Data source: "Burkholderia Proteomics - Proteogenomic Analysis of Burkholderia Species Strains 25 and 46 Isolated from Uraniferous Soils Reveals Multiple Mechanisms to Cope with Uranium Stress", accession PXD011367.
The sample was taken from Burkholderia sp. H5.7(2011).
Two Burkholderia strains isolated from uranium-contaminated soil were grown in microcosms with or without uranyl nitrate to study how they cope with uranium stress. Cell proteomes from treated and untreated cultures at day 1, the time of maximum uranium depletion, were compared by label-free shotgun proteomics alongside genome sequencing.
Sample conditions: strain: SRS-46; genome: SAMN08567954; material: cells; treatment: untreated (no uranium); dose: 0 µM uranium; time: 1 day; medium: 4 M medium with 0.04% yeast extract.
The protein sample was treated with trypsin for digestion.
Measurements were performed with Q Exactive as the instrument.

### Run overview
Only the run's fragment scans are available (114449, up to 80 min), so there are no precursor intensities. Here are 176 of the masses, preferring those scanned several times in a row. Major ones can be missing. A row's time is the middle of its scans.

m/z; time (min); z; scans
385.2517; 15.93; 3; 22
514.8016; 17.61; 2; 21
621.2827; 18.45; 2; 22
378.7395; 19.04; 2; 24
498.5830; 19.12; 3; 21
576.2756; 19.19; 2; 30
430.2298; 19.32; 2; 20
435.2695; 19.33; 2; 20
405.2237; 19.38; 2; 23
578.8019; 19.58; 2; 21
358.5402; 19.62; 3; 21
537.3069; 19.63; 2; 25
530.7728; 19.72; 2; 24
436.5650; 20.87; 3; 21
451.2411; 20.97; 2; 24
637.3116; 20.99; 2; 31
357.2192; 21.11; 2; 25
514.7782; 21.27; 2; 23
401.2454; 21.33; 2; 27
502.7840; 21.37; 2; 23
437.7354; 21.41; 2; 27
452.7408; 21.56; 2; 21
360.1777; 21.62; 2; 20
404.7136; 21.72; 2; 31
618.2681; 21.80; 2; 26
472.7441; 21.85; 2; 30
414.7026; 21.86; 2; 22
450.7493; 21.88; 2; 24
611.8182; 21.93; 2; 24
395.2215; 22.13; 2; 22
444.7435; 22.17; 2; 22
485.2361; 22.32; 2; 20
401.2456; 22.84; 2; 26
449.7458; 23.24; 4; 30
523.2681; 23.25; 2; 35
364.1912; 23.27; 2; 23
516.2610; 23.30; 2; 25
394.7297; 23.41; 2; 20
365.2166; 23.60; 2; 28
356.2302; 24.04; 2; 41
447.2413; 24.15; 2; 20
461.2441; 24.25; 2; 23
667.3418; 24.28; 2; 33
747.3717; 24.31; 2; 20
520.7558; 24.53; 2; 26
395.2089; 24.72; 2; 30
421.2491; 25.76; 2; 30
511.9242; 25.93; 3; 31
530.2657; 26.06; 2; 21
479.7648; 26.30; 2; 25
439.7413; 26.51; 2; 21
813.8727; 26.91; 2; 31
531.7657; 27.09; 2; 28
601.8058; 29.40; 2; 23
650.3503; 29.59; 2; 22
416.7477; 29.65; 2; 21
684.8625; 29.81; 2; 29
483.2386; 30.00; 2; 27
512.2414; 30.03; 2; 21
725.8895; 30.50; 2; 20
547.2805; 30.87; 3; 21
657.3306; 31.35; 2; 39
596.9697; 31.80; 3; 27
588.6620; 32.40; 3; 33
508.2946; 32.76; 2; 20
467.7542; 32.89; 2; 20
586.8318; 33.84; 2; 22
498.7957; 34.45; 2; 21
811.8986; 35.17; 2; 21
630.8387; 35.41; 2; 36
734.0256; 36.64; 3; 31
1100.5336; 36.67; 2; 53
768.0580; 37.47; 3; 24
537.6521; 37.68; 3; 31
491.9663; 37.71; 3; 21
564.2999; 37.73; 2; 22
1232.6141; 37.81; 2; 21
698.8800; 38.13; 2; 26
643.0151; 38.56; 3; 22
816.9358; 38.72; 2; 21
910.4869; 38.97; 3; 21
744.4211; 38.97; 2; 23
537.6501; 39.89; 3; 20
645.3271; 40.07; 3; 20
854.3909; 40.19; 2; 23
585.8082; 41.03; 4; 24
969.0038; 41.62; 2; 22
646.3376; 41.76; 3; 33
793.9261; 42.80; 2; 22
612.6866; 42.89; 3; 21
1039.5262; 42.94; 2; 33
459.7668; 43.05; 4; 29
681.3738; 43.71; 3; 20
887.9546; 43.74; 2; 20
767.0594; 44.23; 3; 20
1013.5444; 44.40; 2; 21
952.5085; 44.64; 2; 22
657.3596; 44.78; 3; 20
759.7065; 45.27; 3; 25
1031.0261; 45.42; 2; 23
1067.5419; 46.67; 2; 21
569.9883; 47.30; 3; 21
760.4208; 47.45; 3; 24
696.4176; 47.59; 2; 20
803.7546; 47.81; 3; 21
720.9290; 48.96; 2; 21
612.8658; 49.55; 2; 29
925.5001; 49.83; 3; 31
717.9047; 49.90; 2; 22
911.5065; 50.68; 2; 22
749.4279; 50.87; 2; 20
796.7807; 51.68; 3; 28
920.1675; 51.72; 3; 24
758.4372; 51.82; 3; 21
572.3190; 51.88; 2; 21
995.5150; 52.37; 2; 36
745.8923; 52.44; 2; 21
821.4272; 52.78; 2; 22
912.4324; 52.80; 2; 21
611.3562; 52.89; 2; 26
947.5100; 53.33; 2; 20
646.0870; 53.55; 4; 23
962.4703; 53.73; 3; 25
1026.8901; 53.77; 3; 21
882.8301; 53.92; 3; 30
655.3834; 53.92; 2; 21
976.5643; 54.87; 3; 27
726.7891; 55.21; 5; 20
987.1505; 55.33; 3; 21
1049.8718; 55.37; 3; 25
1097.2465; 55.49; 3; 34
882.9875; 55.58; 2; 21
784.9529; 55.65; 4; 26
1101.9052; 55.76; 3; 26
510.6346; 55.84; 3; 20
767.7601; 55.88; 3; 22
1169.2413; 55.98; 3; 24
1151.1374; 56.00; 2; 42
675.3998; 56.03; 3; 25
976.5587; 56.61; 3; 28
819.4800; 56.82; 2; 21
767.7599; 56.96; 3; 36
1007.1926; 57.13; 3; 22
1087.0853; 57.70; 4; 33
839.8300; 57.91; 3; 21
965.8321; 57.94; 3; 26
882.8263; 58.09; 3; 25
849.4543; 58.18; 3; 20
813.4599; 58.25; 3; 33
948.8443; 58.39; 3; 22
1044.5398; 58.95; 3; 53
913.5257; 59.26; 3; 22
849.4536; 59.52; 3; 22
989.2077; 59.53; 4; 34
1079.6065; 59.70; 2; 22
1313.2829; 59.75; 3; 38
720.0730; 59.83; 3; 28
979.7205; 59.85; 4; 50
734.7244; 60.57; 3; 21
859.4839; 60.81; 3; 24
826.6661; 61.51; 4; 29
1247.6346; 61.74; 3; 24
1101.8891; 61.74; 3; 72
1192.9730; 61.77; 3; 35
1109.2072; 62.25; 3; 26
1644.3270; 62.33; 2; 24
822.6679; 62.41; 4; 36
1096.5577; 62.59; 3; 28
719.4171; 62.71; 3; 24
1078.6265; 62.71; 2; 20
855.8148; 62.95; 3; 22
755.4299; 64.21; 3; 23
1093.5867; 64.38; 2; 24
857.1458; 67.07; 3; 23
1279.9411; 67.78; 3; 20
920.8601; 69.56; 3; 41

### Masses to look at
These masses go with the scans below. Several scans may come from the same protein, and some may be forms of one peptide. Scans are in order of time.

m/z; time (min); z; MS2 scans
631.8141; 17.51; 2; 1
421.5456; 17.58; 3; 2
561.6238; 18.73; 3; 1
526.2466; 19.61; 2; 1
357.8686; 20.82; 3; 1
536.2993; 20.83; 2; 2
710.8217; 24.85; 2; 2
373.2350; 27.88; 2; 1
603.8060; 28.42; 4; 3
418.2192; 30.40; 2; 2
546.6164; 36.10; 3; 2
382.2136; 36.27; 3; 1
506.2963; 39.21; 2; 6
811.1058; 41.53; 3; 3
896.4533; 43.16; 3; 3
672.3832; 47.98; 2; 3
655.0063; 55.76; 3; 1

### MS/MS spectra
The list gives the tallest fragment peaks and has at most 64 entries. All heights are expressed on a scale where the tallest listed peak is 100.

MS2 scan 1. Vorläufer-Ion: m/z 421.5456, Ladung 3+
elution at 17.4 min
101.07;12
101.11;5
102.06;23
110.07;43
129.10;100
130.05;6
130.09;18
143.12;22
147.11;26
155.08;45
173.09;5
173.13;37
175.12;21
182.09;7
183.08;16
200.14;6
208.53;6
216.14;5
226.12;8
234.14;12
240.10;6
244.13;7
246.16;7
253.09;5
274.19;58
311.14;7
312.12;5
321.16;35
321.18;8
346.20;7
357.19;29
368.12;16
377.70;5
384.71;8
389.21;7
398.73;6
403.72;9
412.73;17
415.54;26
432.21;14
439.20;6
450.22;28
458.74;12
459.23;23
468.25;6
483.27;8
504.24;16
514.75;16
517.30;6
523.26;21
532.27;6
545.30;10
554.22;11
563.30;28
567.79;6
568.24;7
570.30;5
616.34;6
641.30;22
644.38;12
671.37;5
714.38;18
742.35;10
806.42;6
What each peak is:
101.07	a1
101.11	imm K
102.06	imm E
129.10	y1-H2O
130.09	y1-NH3
147.11	y1
182.09	b2-H2O
183.08	b2-NH3
216.14	y2-H2O
234.14	y2
311.14	b3-H2O
312.12	b3-NH3
346.20	y6²⁺
403.72	y7²⁺
415.54	precursor-H2O³⁺
432.21	y4-H2O
439.20	b4-H2O
450.22	y4
458.74	y8-H2O²⁺
459.23	y8-NH3²⁺
523.26	y9-H2O²⁺
532.27	y9²⁺
545.30	y5-H2O
554.22	b5-H2O
563.30	y5
567.79	y10²⁺
806.42	y7
Proposed peptide: QAEQDKLESSK
Reliability: secure, 99%
Competing matches: -

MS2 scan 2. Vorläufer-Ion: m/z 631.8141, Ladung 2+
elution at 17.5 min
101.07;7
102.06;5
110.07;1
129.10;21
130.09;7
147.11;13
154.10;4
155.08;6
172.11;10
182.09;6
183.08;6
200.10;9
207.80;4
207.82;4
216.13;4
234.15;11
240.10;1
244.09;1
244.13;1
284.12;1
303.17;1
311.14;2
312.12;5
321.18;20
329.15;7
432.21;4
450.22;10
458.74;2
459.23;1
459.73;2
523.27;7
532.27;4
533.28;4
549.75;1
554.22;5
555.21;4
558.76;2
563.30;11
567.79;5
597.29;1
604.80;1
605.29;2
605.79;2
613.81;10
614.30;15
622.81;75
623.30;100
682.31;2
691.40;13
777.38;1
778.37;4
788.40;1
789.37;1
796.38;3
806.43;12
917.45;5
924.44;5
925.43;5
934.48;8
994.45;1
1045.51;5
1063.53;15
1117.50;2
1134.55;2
Same neutral mass as scan 1, at another charge and at about the same time. The peaks in common include that scan's y1, y2, y4, y5, y7, y9²⁺ and y10²⁺.
What each peak is:
101.07	a1
102.06	imm E
129.10	y1-H2O
130.09	y1-NH3
147.11	y1
172.11	a2
182.09	b2-H2O
183.08	b2-NH3
200.10	b2
216.13	y2-H2O
234.15	y2
244.09	internal QD
244.13	internal DK
303.17	y3-H2O
311.14	b3-H2O
312.12	b3-NH3
321.18	y3
329.15	b3
432.21	y4-H2O
450.22	y4
458.74	y8-H2O²⁺
459.23	y8-NH3²⁺
523.27	y9-H2O²⁺
532.27	y9²⁺
549.75	b10-H2O²⁺
554.22	b5-H2O
555.21	b5-NH3
558.76	b10²⁺
563.30	y5
567.79	y10²⁺
622.81	precursor-H2O²⁺
623.30	precursor-NH3²⁺
691.40	y6
796.38	b7-NH3
806.43	y7
924.44	b8-H2O
925.43	b8-NH3
934.48	y8
1045.51	y9-H2O
1063.53	y9
Proposed peptide: QAEQDKLESSK
Reliability: secure, 99%
Competing matches: -

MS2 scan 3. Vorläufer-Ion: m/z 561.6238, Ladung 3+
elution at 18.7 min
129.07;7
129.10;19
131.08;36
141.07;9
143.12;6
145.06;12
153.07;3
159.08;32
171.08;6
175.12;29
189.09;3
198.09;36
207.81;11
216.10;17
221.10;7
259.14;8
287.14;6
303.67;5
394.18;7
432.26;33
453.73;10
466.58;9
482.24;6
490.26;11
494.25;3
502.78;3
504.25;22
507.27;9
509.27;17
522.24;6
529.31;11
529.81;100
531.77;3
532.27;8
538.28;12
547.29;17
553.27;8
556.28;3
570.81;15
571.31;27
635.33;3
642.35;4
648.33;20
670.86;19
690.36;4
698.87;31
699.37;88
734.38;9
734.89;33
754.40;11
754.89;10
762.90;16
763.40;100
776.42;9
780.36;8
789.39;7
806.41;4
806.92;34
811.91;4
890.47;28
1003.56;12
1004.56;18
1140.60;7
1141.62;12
What each peak is: none made
Proposed peptide: unassigned

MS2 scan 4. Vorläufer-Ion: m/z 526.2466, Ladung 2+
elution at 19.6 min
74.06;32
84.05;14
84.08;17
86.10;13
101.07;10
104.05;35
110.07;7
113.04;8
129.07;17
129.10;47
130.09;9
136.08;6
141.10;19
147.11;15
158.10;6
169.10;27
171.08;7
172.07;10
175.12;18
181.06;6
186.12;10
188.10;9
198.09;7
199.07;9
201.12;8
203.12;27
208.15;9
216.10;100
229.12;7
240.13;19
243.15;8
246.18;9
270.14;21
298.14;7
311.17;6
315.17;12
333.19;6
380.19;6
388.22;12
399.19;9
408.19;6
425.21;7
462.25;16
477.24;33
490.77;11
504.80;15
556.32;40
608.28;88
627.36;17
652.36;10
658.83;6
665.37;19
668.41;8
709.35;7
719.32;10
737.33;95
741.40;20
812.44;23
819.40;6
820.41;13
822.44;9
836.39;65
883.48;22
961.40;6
What each peak is:
74.06	a1
84.05	imm E-H2O
104.05	imm M
175.12	y1
188.10	a2
198.09	b2-H2O
199.07	b2-NH3
201.12	internal VE-CO
216.10	b2
229.12	internal VE
298.14	b3-NH3
315.17	b3
477.24	y4
608.28	y5
719.32	y6-H2O
737.33	y6
836.39	y7
Proposed peptide: TNVEMSNTR
Reliability: secure, 99%
Competing matches: -

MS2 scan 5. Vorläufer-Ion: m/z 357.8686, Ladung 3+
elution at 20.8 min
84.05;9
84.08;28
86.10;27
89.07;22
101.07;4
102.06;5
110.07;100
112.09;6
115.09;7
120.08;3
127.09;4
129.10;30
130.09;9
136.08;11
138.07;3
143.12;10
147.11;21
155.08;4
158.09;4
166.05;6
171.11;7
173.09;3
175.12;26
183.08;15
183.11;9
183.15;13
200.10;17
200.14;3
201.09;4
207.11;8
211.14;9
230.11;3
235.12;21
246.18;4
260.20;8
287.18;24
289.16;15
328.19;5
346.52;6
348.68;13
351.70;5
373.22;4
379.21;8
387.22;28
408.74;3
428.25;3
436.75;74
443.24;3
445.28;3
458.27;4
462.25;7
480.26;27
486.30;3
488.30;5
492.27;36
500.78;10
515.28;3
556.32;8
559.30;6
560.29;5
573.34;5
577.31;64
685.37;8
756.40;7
What each peak is:
84.05	imm E-H2O
86.10	imm L/I
101.07	imm Q
102.06	imm E
112.09	imm R-NH3
158.09	y1-NH3
175.12	y1
183.08	b2-NH3
200.10	b2
287.18	y4²⁺
351.70	y5²⁺
387.22	y6²⁺
436.75	y7²⁺
443.24	y3-NH3
492.27	y8-NH3²⁺
500.78	y8²⁺
556.32	y4-NH3
685.37	y5-NH3
756.40	y6-NH3
Proposed peptide: AQVAELRER
Reliability: secure, 99%
Competing matches: -

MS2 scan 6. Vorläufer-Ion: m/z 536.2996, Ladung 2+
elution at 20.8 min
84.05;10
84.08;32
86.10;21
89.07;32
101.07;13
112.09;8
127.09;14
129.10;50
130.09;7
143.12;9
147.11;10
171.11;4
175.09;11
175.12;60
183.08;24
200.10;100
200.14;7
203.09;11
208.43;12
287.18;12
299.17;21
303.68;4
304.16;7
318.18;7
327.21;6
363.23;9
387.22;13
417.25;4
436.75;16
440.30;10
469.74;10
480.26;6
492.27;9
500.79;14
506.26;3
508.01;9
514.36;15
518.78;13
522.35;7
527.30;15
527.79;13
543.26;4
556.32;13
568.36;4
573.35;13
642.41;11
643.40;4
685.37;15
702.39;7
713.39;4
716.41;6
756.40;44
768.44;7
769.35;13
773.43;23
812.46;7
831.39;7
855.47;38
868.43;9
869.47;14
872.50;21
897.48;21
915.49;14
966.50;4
Same neutral mass as scan 5, in a different charge state and at about the same time. Shared peaks include that scan's b2, y1, y4²⁺, y6²⁺, y7²⁺ and y8²⁺.
What each peak is:
84.05	imm E-H2O
86.10	imm L/I
101.07	imm Q
112.09	imm R-NH3
143.12	internal VA-CO
171.11	internal VA
175.12	y1
183.08	b2-NH3
200.10	b2
287.18	y4²⁺
299.17	b3
304.16	y2
387.22	y6²⁺
436.75	y7²⁺
492.27	y8-NH3²⁺
500.79	y8²⁺
527.30	precursor-H2O²⁺
527.79	precursor-NH3²⁺
556.32	y4-NH3
573.35	y4
685.37	y5-NH3
702.39	y5
756.40	y6-NH3
768.44	b7
773.43	y6
855.47	y7-NH3
872.50	y7
897.48	b8
Proposed peptide: AQVAELRER
Reliability: secure, 99%
Competing matches: -

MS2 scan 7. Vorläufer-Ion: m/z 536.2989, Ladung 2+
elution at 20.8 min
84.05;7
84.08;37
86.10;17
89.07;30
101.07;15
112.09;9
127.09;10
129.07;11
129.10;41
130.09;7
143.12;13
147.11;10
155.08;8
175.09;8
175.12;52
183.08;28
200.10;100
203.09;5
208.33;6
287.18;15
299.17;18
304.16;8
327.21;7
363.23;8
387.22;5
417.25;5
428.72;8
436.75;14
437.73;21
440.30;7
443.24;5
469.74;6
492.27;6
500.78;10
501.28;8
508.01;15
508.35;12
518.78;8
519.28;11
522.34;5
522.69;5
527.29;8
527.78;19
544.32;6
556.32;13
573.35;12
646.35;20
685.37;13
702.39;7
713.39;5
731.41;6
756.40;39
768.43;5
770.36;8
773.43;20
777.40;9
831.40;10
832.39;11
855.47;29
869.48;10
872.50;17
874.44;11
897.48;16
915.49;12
Same neutral mass as scan 5, at another charge and at about the same time. Shared peaks include scan 5's b2, y1, y4²⁺, y6²⁺, y7²⁺ and y8²⁺.
What each peak is:
84.05	imm E-H2O
86.10	imm L/I
101.07	imm Q
112.09	imm R-NH3
175.12	y1
183.08	b2-NH3
200.10	b2
287.18	y4²⁺
299.17	b3
304.16	y2
387.22	y6²⁺
436.75	y7²⁺
443.24	y3-NH3
492.27	y8-NH3²⁺
500.78	y8²⁺
527.29	precursor-H2O²⁺
527.78	precursor-NH3²⁺
556.32	y4-NH3
573.35	y4
685.37	y5-NH3
702.39	y5
756.40	y6-NH3
773.43	y6
855.47	y7-NH3
869.48	a8
872.50	y7
897.48	b8
Proposed peptide: AQVAELRER
Reliability: secure, 99%
Competing matches: -

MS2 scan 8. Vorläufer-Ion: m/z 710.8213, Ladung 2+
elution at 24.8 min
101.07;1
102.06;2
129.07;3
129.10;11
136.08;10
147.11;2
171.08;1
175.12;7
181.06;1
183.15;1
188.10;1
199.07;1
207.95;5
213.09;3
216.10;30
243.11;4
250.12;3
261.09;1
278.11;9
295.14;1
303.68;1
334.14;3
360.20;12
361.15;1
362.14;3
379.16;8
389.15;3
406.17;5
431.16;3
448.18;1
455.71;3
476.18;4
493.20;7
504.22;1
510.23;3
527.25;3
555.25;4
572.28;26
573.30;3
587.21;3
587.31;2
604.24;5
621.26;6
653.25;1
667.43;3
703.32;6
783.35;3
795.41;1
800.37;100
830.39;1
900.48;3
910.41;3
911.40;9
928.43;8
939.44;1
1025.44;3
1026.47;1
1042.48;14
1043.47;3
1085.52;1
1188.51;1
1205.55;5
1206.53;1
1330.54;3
What each peak is:
101.07	imm Q
136.08	imm Y
175.12	y1
188.10	a2
199.07	b2-NH3
213.09	internal PD
216.10	b2
243.11	internal NQ
250.12	internal NY-CO
278.11	internal NY
360.20	y3
361.15	b3-H2O
362.14	b3-NH3
379.16	b3
406.17	internal YNQ
455.71	y8-H2O²⁺
476.18	b4-NH3
493.20	b4
555.25	y5-NH3
572.28	y5
604.24	b5-NH3
621.26	b5
703.32	y6
783.35	y7-NH3
800.37	y7
910.41	y8-H2O
911.40	y8-NH3
928.43	y8
1025.44	y9-NH3
1042.48	y9
1188.51	y10-NH3
1205.55	y10
Proposed peptide: TNYNQPMPDNAR
Reliability: secure, 99%
Competing matches: -

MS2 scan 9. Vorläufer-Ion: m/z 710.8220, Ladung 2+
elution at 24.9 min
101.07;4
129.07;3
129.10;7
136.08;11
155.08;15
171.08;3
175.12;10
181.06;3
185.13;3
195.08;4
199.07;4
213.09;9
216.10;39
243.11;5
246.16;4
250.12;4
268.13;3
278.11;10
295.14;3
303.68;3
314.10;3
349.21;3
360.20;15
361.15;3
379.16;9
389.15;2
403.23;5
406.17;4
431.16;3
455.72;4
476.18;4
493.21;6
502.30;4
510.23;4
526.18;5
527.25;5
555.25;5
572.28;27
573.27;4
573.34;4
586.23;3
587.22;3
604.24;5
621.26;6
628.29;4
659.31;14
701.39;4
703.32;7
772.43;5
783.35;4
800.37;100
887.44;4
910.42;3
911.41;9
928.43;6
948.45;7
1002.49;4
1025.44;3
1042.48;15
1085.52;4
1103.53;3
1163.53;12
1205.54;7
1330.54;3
Same precursor as scan 8 and at about the same time. Shared peaks include that scan's y1, y3, y5, y6, y7, y8, y9 and y10.
What each peak is:
101.07	imm Q
136.08	imm Y
175.12	y1
199.07	b2-NH3
213.09	internal PD
216.10	b2
243.11	internal NQ
246.16	y2
250.12	internal NY-CO
278.11	internal NY
360.20	y3
361.15	b3-H2O
379.16	b3
406.17	internal YNQ
455.72	y8-H2O²⁺
476.18	b4-NH3
493.21	b4
555.25	y5-NH3
572.28	y5
604.24	b5-NH3
621.26	b5
703.32	y6
783.35	y7-NH3
800.37	y7
910.42	y8-H2O
911.41	y8-NH3
928.43	y8
1025.44	y9-NH3
1042.48	y9
1205.54	y10
Proposed peptide: TNYNQPMPDNAR
Reliability: secure, 99%
Competing matches: -

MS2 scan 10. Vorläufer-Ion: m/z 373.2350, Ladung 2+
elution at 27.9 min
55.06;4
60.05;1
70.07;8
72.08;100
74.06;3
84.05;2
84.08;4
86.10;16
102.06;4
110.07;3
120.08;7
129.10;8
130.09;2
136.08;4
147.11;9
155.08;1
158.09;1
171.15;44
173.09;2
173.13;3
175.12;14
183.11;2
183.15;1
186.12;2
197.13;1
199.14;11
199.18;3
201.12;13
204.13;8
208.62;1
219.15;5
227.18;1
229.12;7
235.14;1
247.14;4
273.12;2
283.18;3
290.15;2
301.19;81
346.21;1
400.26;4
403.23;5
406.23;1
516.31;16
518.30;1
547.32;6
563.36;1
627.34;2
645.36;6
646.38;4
What each peak is:
70.07	imm P
72.08	imm V
84.08	imm K-NH3
120.08	imm F
129.10	y1-H2O
130.09	y1-NH3
147.11	y1
155.08	internal PG
171.15	a2
186.12	y2-H2O
197.13	internal VP
199.14	b2
204.13	y2
219.15	internal VF-CO
247.14	internal VF
283.18	y3-H2O
301.19	y3
346.21	b3
400.26	y4
547.32	y5
Proposed peptide: VVFVPGK
Reliability: secure, 98%
Competing matches: -

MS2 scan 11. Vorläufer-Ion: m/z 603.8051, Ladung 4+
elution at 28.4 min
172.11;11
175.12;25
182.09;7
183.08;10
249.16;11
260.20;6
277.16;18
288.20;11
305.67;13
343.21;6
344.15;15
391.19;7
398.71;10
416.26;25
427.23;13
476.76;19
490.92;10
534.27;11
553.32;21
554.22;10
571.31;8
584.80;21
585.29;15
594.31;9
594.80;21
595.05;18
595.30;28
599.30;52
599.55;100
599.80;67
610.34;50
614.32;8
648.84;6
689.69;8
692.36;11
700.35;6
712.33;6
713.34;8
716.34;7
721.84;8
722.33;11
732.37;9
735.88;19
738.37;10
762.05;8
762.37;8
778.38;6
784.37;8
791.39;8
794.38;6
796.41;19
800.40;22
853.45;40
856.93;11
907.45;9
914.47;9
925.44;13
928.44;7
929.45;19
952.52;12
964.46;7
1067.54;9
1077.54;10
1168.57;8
What each peak is:
172.11	a2
175.12	y1
182.09	b2-H2O
183.08	b2-NH3
277.16	y4²⁺
288.20	y2
305.67	y5²⁺
398.71	y6²⁺
416.26	y3
427.23	y7²⁺
476.76	y8²⁺
490.92	y13³⁺
534.27	y9²⁺
553.32	y4
554.22	b5-H2O
584.80	y10²⁺
599.30	precursor-H2O⁴⁺
599.55	precursor-NH3⁴⁺
599.80	precursor-NH3⁴⁺ isotope
610.34	y5
648.84	y11²⁺
692.36	y12²⁺
721.84	b13-H2O²⁺
722.33	b13-NH3²⁺
735.88	y13²⁺
738.37	y19³⁺
762.05	y20³⁺
791.39	y14-H2O²⁺
800.40	y14²⁺
853.45	y7
856.93	y15²⁺
952.52	y8
1067.54	y9
1168.57	y10
Proposed peptide: QAEQDKLESSKTDVGWGHQIR
Reliability: secure, 99%
Competing matches: -

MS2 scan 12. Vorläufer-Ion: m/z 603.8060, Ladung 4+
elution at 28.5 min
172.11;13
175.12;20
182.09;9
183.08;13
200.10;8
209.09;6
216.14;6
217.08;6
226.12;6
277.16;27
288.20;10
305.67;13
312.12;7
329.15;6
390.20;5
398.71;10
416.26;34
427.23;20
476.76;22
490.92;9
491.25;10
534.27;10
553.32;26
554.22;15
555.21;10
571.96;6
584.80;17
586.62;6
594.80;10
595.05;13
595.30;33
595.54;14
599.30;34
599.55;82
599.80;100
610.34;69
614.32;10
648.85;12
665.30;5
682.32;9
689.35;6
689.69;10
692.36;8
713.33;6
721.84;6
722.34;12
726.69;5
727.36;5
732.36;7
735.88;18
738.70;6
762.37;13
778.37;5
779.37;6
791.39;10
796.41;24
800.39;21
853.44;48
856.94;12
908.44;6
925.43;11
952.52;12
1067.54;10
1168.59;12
The same precursor as scan 11 and at about the same time. Recurring here: that scan's y10, y10²⁺, y11²⁺, y12²⁺, y13²⁺, y13³⁺, y14²⁺ and y15²⁺.
What each peak is:
172.11	a2
175.12	y1
182.09	b2-H2O
183.08	b2-NH3
200.10	b2
216.14	internal SK
217.08	internal ES
277.16	y4²⁺
288.20	y2
305.67	y5²⁺
312.12	b3-NH3
329.15	b3
390.20	y10³⁺
398.71	y6²⁺
416.26	y3
427.23	y7²⁺
476.76	y8²⁺
490.92	y13³⁺
491.25	y13³⁺ isotope
534.27	y9²⁺
553.32	y4
554.22	b5-H2O
555.21	b5-NH3
584.80	y10²⁺
599.30	precursor-H2O⁴⁺
599.55	precursor-NH3⁴⁺
599.80	precursor-NH3⁴⁺ isotope
610.34	y5
614.32	y16³⁺
648.85	y11²⁺
682.32	b6-H2O
692.36	y12²⁺
721.84	b13-H2O²⁺
722.34	b13-NH3²⁺
727.36	y13-NH3²⁺
735.88	y13²⁺
791.39	y14-H2O²⁺
796.41	y6
800.39	y14²⁺
853.44	y7
856.94	y15²⁺
925.43	b8-NH3
952.52	y8
1067.54	y9
1168.59	y10
Proposed peptide: QAEQDKLESSKTDVGWGHQIR
Reliability: secure, 99%
Competing matches: -

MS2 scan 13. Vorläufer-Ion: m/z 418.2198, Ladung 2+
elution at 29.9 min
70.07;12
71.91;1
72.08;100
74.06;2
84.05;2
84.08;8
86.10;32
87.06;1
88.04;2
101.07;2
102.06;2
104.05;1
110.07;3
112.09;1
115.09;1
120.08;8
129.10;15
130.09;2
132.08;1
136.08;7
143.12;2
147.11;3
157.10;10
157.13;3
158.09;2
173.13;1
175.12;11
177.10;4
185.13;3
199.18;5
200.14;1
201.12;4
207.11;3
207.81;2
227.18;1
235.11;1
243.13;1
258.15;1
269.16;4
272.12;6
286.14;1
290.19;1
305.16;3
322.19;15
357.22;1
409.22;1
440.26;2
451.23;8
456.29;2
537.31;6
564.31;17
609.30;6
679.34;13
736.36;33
What each peak is:
72.08	imm V
84.05	imm E-H2O
86.10	imm L/I
88.04	imm D
102.06	imm E
112.09	imm R-NH3
120.08	imm F
129.10	a2
157.10	b2
158.09	y1-NH3
175.12	y1
243.13	internal IE
272.12	b3
286.14	internal GDI
305.16	y2-NH3
322.19	y2
451.23	y3
564.31	y4
679.34	y5
736.36	y6
Proposed peptide: VGDIEFR
Reliability: secure, 99%
Competing matches: -

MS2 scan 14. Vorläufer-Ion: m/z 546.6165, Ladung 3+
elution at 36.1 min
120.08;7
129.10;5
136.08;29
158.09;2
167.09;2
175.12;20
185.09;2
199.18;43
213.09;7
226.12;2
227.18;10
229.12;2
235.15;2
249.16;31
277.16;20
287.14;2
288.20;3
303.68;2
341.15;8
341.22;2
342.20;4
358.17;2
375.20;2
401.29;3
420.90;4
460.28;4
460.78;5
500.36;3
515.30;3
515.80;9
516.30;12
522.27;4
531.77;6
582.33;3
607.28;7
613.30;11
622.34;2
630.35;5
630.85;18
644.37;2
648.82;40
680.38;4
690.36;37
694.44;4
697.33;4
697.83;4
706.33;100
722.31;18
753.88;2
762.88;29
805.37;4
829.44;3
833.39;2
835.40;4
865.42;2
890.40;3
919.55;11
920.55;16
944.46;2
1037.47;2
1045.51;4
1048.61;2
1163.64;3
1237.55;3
What each peak is:
120.08	imm F
136.08	imm Y
158.09	y1-NH3
175.12	y1
185.09	internal DP-CO
199.18	a2
213.09	internal DP
227.18	b2
229.12	internal LD
287.14	y2-NH3
342.20	b3
358.17	y3-NH3
375.20	y3
522.27	y4
531.77	y9²⁺
613.30	y10²⁺
648.82	y11²⁺
690.36	y6
697.33	y12-H2O²⁺
697.83	y12-NH3²⁺
706.33	y12²⁺
753.88	y13-H2O²⁺
762.88	y13²⁺
944.46	y8-NH3
1045.51	y9-NH3
Proposed peptide: LLDAYTRDPAFAER
Reliability: secure, 99%
Competing matches: -

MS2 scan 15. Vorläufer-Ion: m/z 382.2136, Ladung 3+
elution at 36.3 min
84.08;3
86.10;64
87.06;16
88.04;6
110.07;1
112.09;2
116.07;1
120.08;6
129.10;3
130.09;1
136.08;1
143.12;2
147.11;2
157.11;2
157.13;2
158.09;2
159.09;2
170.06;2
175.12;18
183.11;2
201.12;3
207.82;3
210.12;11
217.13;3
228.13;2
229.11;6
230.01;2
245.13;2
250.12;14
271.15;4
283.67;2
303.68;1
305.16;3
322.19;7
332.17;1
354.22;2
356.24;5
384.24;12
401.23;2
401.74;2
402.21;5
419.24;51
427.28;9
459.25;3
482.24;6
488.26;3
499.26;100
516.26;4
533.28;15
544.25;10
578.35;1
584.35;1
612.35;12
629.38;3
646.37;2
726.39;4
What each peak is:
86.10	imm L/I
87.06	imm N
88.04	imm D
112.09	imm R-NH3
120.08	imm F
157.11	y1-H2O
158.09	y1-NH3
175.12	y1
210.12	y3²⁺
217.13	internal PF-CO
228.13	internal IN
245.13	internal PF
271.15	b3
305.16	y2-NH3
322.19	y2
356.24	a4
384.24	b4
401.23	y3-H2O
402.21	y3-NH3
419.24	y3
482.24	b5-NH3
499.26	b5
516.26	y4-NH3
533.28	y4
584.35	a6
612.35	b6
646.37	y5
726.39	b7
Proposed peptide: RGGLDINPFR
Reliability: secure, 99%
Competing matches: -

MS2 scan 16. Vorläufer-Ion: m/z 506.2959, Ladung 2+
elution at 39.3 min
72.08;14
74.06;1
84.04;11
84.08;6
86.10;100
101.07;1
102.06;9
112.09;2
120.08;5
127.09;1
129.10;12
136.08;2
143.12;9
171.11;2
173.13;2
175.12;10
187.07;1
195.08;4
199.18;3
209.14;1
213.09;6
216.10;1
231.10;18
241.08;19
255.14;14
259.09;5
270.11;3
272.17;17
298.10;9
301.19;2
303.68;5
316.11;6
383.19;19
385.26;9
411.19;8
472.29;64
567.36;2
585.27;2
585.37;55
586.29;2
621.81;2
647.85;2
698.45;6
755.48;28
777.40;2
What each peak is: none made
Proposed peptide: unknown

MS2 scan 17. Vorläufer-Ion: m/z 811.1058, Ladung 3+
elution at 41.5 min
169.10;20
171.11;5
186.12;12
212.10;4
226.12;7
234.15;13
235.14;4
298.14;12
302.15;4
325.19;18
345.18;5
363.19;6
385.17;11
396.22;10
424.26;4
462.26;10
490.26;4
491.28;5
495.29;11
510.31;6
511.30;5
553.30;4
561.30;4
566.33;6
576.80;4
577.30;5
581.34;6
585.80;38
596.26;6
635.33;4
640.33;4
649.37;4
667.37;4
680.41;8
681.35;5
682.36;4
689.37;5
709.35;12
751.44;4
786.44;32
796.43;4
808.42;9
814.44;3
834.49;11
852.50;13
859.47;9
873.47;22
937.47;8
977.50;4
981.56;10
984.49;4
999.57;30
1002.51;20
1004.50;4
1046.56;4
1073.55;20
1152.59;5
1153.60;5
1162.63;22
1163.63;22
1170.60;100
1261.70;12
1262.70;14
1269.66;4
What each peak is:
169.10	b2-NH3
171.11	internal VA
186.12	b2
212.10	internal PN
226.12	internal PQ
234.15	y2
298.14	internal PAE
325.19	internal PQV
345.18	y3-H2O
363.19	y3
385.17	internal PAES
396.22	internal PQVA
424.26	internal PNIV
462.26	y4
491.28	b10-H2O²⁺
495.29	internal PQVAV
510.31	b5
553.30	internal PNIVE
566.33	internal PQVAVA
576.80	y11-H2O²⁺
577.30	y11-NH3²⁺
581.34	b6
585.80	y11²⁺
640.33	internal PNIVES
680.41	b7
751.44	b8
786.44	y7
834.49	b9-H2O
852.50	b9
873.47	y8
981.56	b10-H2O
999.57	b10
1002.51	y9
1073.55	y10
1152.59	y11-H2O
1153.60	y11-H2O isotope
1162.63	b11
1163.63	b11 isotope
1170.60	y11
1261.70	b12
1262.70	b12 isotope
1269.66	y12
Proposed peptide: GKPQVAVATFYVPAESPNIVESK
Reliability: secure, 99%
Competing matches: -

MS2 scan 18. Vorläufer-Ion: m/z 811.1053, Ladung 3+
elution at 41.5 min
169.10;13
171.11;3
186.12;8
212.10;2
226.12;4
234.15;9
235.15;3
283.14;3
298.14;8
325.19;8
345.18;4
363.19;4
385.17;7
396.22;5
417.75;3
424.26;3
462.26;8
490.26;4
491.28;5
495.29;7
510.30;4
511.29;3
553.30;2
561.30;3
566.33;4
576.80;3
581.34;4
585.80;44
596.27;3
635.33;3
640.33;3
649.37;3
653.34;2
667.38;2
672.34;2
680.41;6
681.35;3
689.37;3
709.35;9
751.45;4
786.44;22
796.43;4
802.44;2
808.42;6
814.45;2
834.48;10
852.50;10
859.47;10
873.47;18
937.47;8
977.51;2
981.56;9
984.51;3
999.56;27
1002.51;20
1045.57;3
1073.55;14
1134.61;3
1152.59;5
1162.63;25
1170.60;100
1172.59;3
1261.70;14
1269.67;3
Same precursor as scan 17 and at about the same time. Recurring here: that scan's y4, y7, y8, y9, y10, y11, y11²⁺ and y12.
What each peak is:
169.10	b2-NH3
171.11	internal VA
186.12	b2
212.10	internal PN
226.12	internal PQ
234.15	y2
298.14	internal PAE
325.19	internal PQV
345.18	y3-H2O
363.19	y3
385.17	internal PAES
396.22	internal PQVA
417.75	b9-H2O²⁺
424.26	internal PNIV
462.26	y4
491.28	b10-H2O²⁺
495.29	internal PQVAV
510.30	b5
553.30	internal PNIVE
566.33	internal PQVAVA
576.80	y11-H2O²⁺
581.34	b6
585.80	y11²⁺
596.27	internal PAESPN
640.33	internal PNIVES
680.41	b7
751.45	b8
786.44	y7
834.48	b9-H2O
852.50	b9
873.47	y8
981.56	b10-H2O
984.51	y9-H2O
999.56	b10
1002.51	y9
1073.55	y10
1152.59	y11-H2O
1162.63	b11
1170.60	y11
1261.70	b12
1269.67	y12
Proposed peptide: GKPQVAVATFYVPAESPNIVESK
Reliability: secure, 99%
Competing matches: -

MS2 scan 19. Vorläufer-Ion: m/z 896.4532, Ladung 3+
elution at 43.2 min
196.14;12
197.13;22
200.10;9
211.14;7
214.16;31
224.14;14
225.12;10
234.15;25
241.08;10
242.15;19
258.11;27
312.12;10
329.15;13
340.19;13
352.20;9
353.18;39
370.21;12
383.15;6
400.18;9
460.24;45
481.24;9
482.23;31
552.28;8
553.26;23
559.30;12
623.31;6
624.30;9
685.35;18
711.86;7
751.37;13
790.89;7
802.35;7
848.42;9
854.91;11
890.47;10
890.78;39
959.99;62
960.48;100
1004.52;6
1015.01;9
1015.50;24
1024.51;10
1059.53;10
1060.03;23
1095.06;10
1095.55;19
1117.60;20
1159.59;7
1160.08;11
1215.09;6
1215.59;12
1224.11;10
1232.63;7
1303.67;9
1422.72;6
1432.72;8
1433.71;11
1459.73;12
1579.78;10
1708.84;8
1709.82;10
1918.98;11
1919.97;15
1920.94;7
What each peak is:
200.10	internal AQ
211.14	internal PI
214.16	a2
224.14	b2-H2O
225.12	b2-NH3
234.15	y2
242.15	b2
258.11	internal QE
329.15	internal QEA
340.19	internal PIE
352.20	b3-H2O
353.18	b3-NH3
370.21	b3
400.18	internal QEAA
460.24	y4
481.24	b4-H2O
482.23	b4-NH3
552.28	b5-H2O
553.26	b5-NH3
559.30	y10²⁺
623.31	b6-H2O
624.30	b6-NH3
685.35	y7
751.37	b7-H2O
848.42	y8
854.91	y15²⁺
890.78	precursor-NH3³⁺
959.99	y17²⁺
960.48	y17²⁺ isotope
1004.52	y9
1015.01	y18-H2O²⁺
1015.50	y18-NH3²⁺
1059.53	y19²⁺
1060.03	y19²⁺ isotope
1095.06	y20²⁺
1095.55	y20²⁺ isotope
1117.60	y10
1215.09	y22-NH3²⁺
1215.59	y11-NH3
1232.63	y11
1303.67	y12
1432.72	y13
1433.71	y13 isotope
1579.78	y14
1708.84	y15
1918.98	y17
1919.97	y17 isotope
Proposed peptide: QLQEAAQPIEFEADLRYPGAPESK
Reliability: secure, 99%
Competing matches: -

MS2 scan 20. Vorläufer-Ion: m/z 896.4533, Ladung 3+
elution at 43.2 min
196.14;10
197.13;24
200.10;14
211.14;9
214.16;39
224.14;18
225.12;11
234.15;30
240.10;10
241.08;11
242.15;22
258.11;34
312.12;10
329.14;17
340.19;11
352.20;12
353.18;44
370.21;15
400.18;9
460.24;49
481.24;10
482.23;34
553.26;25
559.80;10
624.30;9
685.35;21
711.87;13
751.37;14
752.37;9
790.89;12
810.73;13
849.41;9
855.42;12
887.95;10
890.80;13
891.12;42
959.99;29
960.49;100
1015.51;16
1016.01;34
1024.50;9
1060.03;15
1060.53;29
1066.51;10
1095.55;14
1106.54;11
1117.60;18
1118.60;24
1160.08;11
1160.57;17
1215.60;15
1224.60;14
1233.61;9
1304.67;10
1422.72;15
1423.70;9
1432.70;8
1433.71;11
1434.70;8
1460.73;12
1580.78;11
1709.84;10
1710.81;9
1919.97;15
The same precursor as scan 19 and at about the same time. The peaks in common include scan 19's b2, b3, y2, y4, y7, y10, y13 and y17²⁺.
What each peak is:
214.16	a2
224.14	b2-H2O
225.12	b2-NH3
234.15	y2
242.15	b2
329.14	internal QEA
340.19	internal PIE
352.20	b3-H2O
353.18	b3-NH3
370.21	b3
400.18	internal QEAA
460.24	y4
481.24	b4-H2O
482.23	b4-NH3
553.26	b5-NH3
624.30	b6-NH3
685.35	y7
751.37	b7-H2O
849.41	b8-NH3
959.99	y17²⁺
1117.60	y10
1118.60	y10 isotope
1215.60	y11-NH3
1432.70	y13
1433.71	y13 isotope
Proposed peptide: QLQEAAQPIEFEADLRYPGAPESK
Reliability: probable, 90%
Competing matches: -

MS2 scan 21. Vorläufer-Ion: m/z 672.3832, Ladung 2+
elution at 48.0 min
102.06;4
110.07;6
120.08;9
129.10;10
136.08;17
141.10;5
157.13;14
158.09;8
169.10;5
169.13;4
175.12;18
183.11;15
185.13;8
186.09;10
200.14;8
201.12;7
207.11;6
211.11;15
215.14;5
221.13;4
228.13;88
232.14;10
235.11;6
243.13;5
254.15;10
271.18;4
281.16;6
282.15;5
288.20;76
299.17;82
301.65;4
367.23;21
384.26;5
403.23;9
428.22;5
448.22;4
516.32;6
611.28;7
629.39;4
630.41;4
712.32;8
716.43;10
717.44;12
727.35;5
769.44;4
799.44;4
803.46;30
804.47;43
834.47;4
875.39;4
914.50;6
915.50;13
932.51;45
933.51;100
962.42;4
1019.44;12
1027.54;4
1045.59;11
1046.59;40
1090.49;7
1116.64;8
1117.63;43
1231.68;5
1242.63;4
What each peak is:
102.06	imm E
157.13	internal AI-CO
158.09	y1-NH3
175.12	y1
183.11	internal SL-H2O
185.13	internal AI
186.09	internal NA
200.14	a2
201.12	internal SL
211.11	b2-NH3
215.14	internal IE-CO
228.13	b2
243.13	internal IE
271.18	a3
281.16	b3-H2O
282.15	b3-NH3
288.20	y2
299.17	b3
403.23	y3
428.22	internal NAIE
516.32	y4
629.39	y5
716.43	y6
803.46	y7
914.50	y8-H2O
932.51	y8
1045.59	y9
1116.64	y10
Proposed peptide: LNAIESSLLDLR
Reliability: secure, 99%
Competing matches: -

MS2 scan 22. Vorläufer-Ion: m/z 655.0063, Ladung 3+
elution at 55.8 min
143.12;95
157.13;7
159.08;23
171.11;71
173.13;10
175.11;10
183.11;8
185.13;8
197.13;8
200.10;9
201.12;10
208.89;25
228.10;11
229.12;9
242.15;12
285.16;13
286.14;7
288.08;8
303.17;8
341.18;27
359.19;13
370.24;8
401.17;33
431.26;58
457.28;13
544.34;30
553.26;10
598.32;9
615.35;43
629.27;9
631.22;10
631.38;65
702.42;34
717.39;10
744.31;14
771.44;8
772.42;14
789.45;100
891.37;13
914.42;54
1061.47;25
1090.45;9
What each peak is:
143.12	a2
159.08	internal SA
171.11	b2
173.13	internal IS-CO
175.11	y2
183.11	internal IS-H2O
201.12	internal IS
229.12	internal LD
285.16	y3-H2O
286.14	y3-NH3
288.08	internal DGD
303.17	y3
359.19	internal ISAS
370.24	internal LKQ
401.17	internal LDGD
431.26	y4
457.28	internal SLKQ
544.34	y5
553.26	b6-H2O
631.38	y6
702.42	y7
771.44	y8-H2O
772.42	y8-NH3
789.45	y8
914.42	b9
1061.47	b10
Proposed peptide: AVLDGDLDDFISASLKQGV
Reliability: secure, 99%
Competing matches: -

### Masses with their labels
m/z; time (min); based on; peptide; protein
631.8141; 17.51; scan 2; QAEQDKLESSK; prfB
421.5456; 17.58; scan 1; QAEQDKLESSK; prfB
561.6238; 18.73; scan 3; unassigned; -
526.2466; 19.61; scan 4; TNVEMSNTR; prfB
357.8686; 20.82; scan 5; AQVAELRER; Phytanoyl-CoA dioxygenase (A0A0J6A4J9)
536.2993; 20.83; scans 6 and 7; AQVAELRER; Phytanoyl-CoA dioxygenase (A0A0J6A4J9)
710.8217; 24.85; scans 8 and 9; TNYNQPMPDNAR; queF
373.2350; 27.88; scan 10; VVFVPGK; PLP-dependent aminotransferase family protein (A0A8I1B330)
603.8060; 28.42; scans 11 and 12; QAEQDKLESSKTDVGWGHQIR; prfB
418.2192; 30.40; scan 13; VGDIEFR; prfB
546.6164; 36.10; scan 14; LLDAYTRDPAFAER; Phytanoyl-CoA dioxygenase (A0A0J6A4J9)
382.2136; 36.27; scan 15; RGGLDINPFR; queF
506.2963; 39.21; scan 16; unassigned; -
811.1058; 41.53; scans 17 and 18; GKPQVAVATFYVPAESPNIVESK; queF
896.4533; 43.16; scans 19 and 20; QLQEAAQPIEFEADLRYPGAPESK; a variant or close relative of Phytanoyl-CoA dioxygenase (A0A0J6A4J9)
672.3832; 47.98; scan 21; LNAIESSLLDLR; prfB
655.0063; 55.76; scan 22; AVLDGDLDDFISASLKQGV; prfB

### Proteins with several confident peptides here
- Scans 1, 2, 4, 11, 12, 13, 21 and 22: 6 peptides of Peptide chain release factor 2 (prfB, A0A2S8IEH4, Burkholderia cepacia). These scans cover residues 6-17, 112-118, 306-326 and 340-367 of its 367 residues.
- Scans 5, 6, 7, 14, 19 and 20: 3 peptides of Phytanoyl-CoA dioxygenase (VL15_07825, A0A0J6A4J9, Burkholderia cepacia) or of its close relatives.
- Scans 8, 9, 15, 17 and 18: 3 peptides of NADPH-dependent 7-cyano-7-deazaguanine reductase (queF, A0A0J6AAJ9, Burkholderia cepacia). These scans cover residues 61-83 and 251-272 of its 276 residues.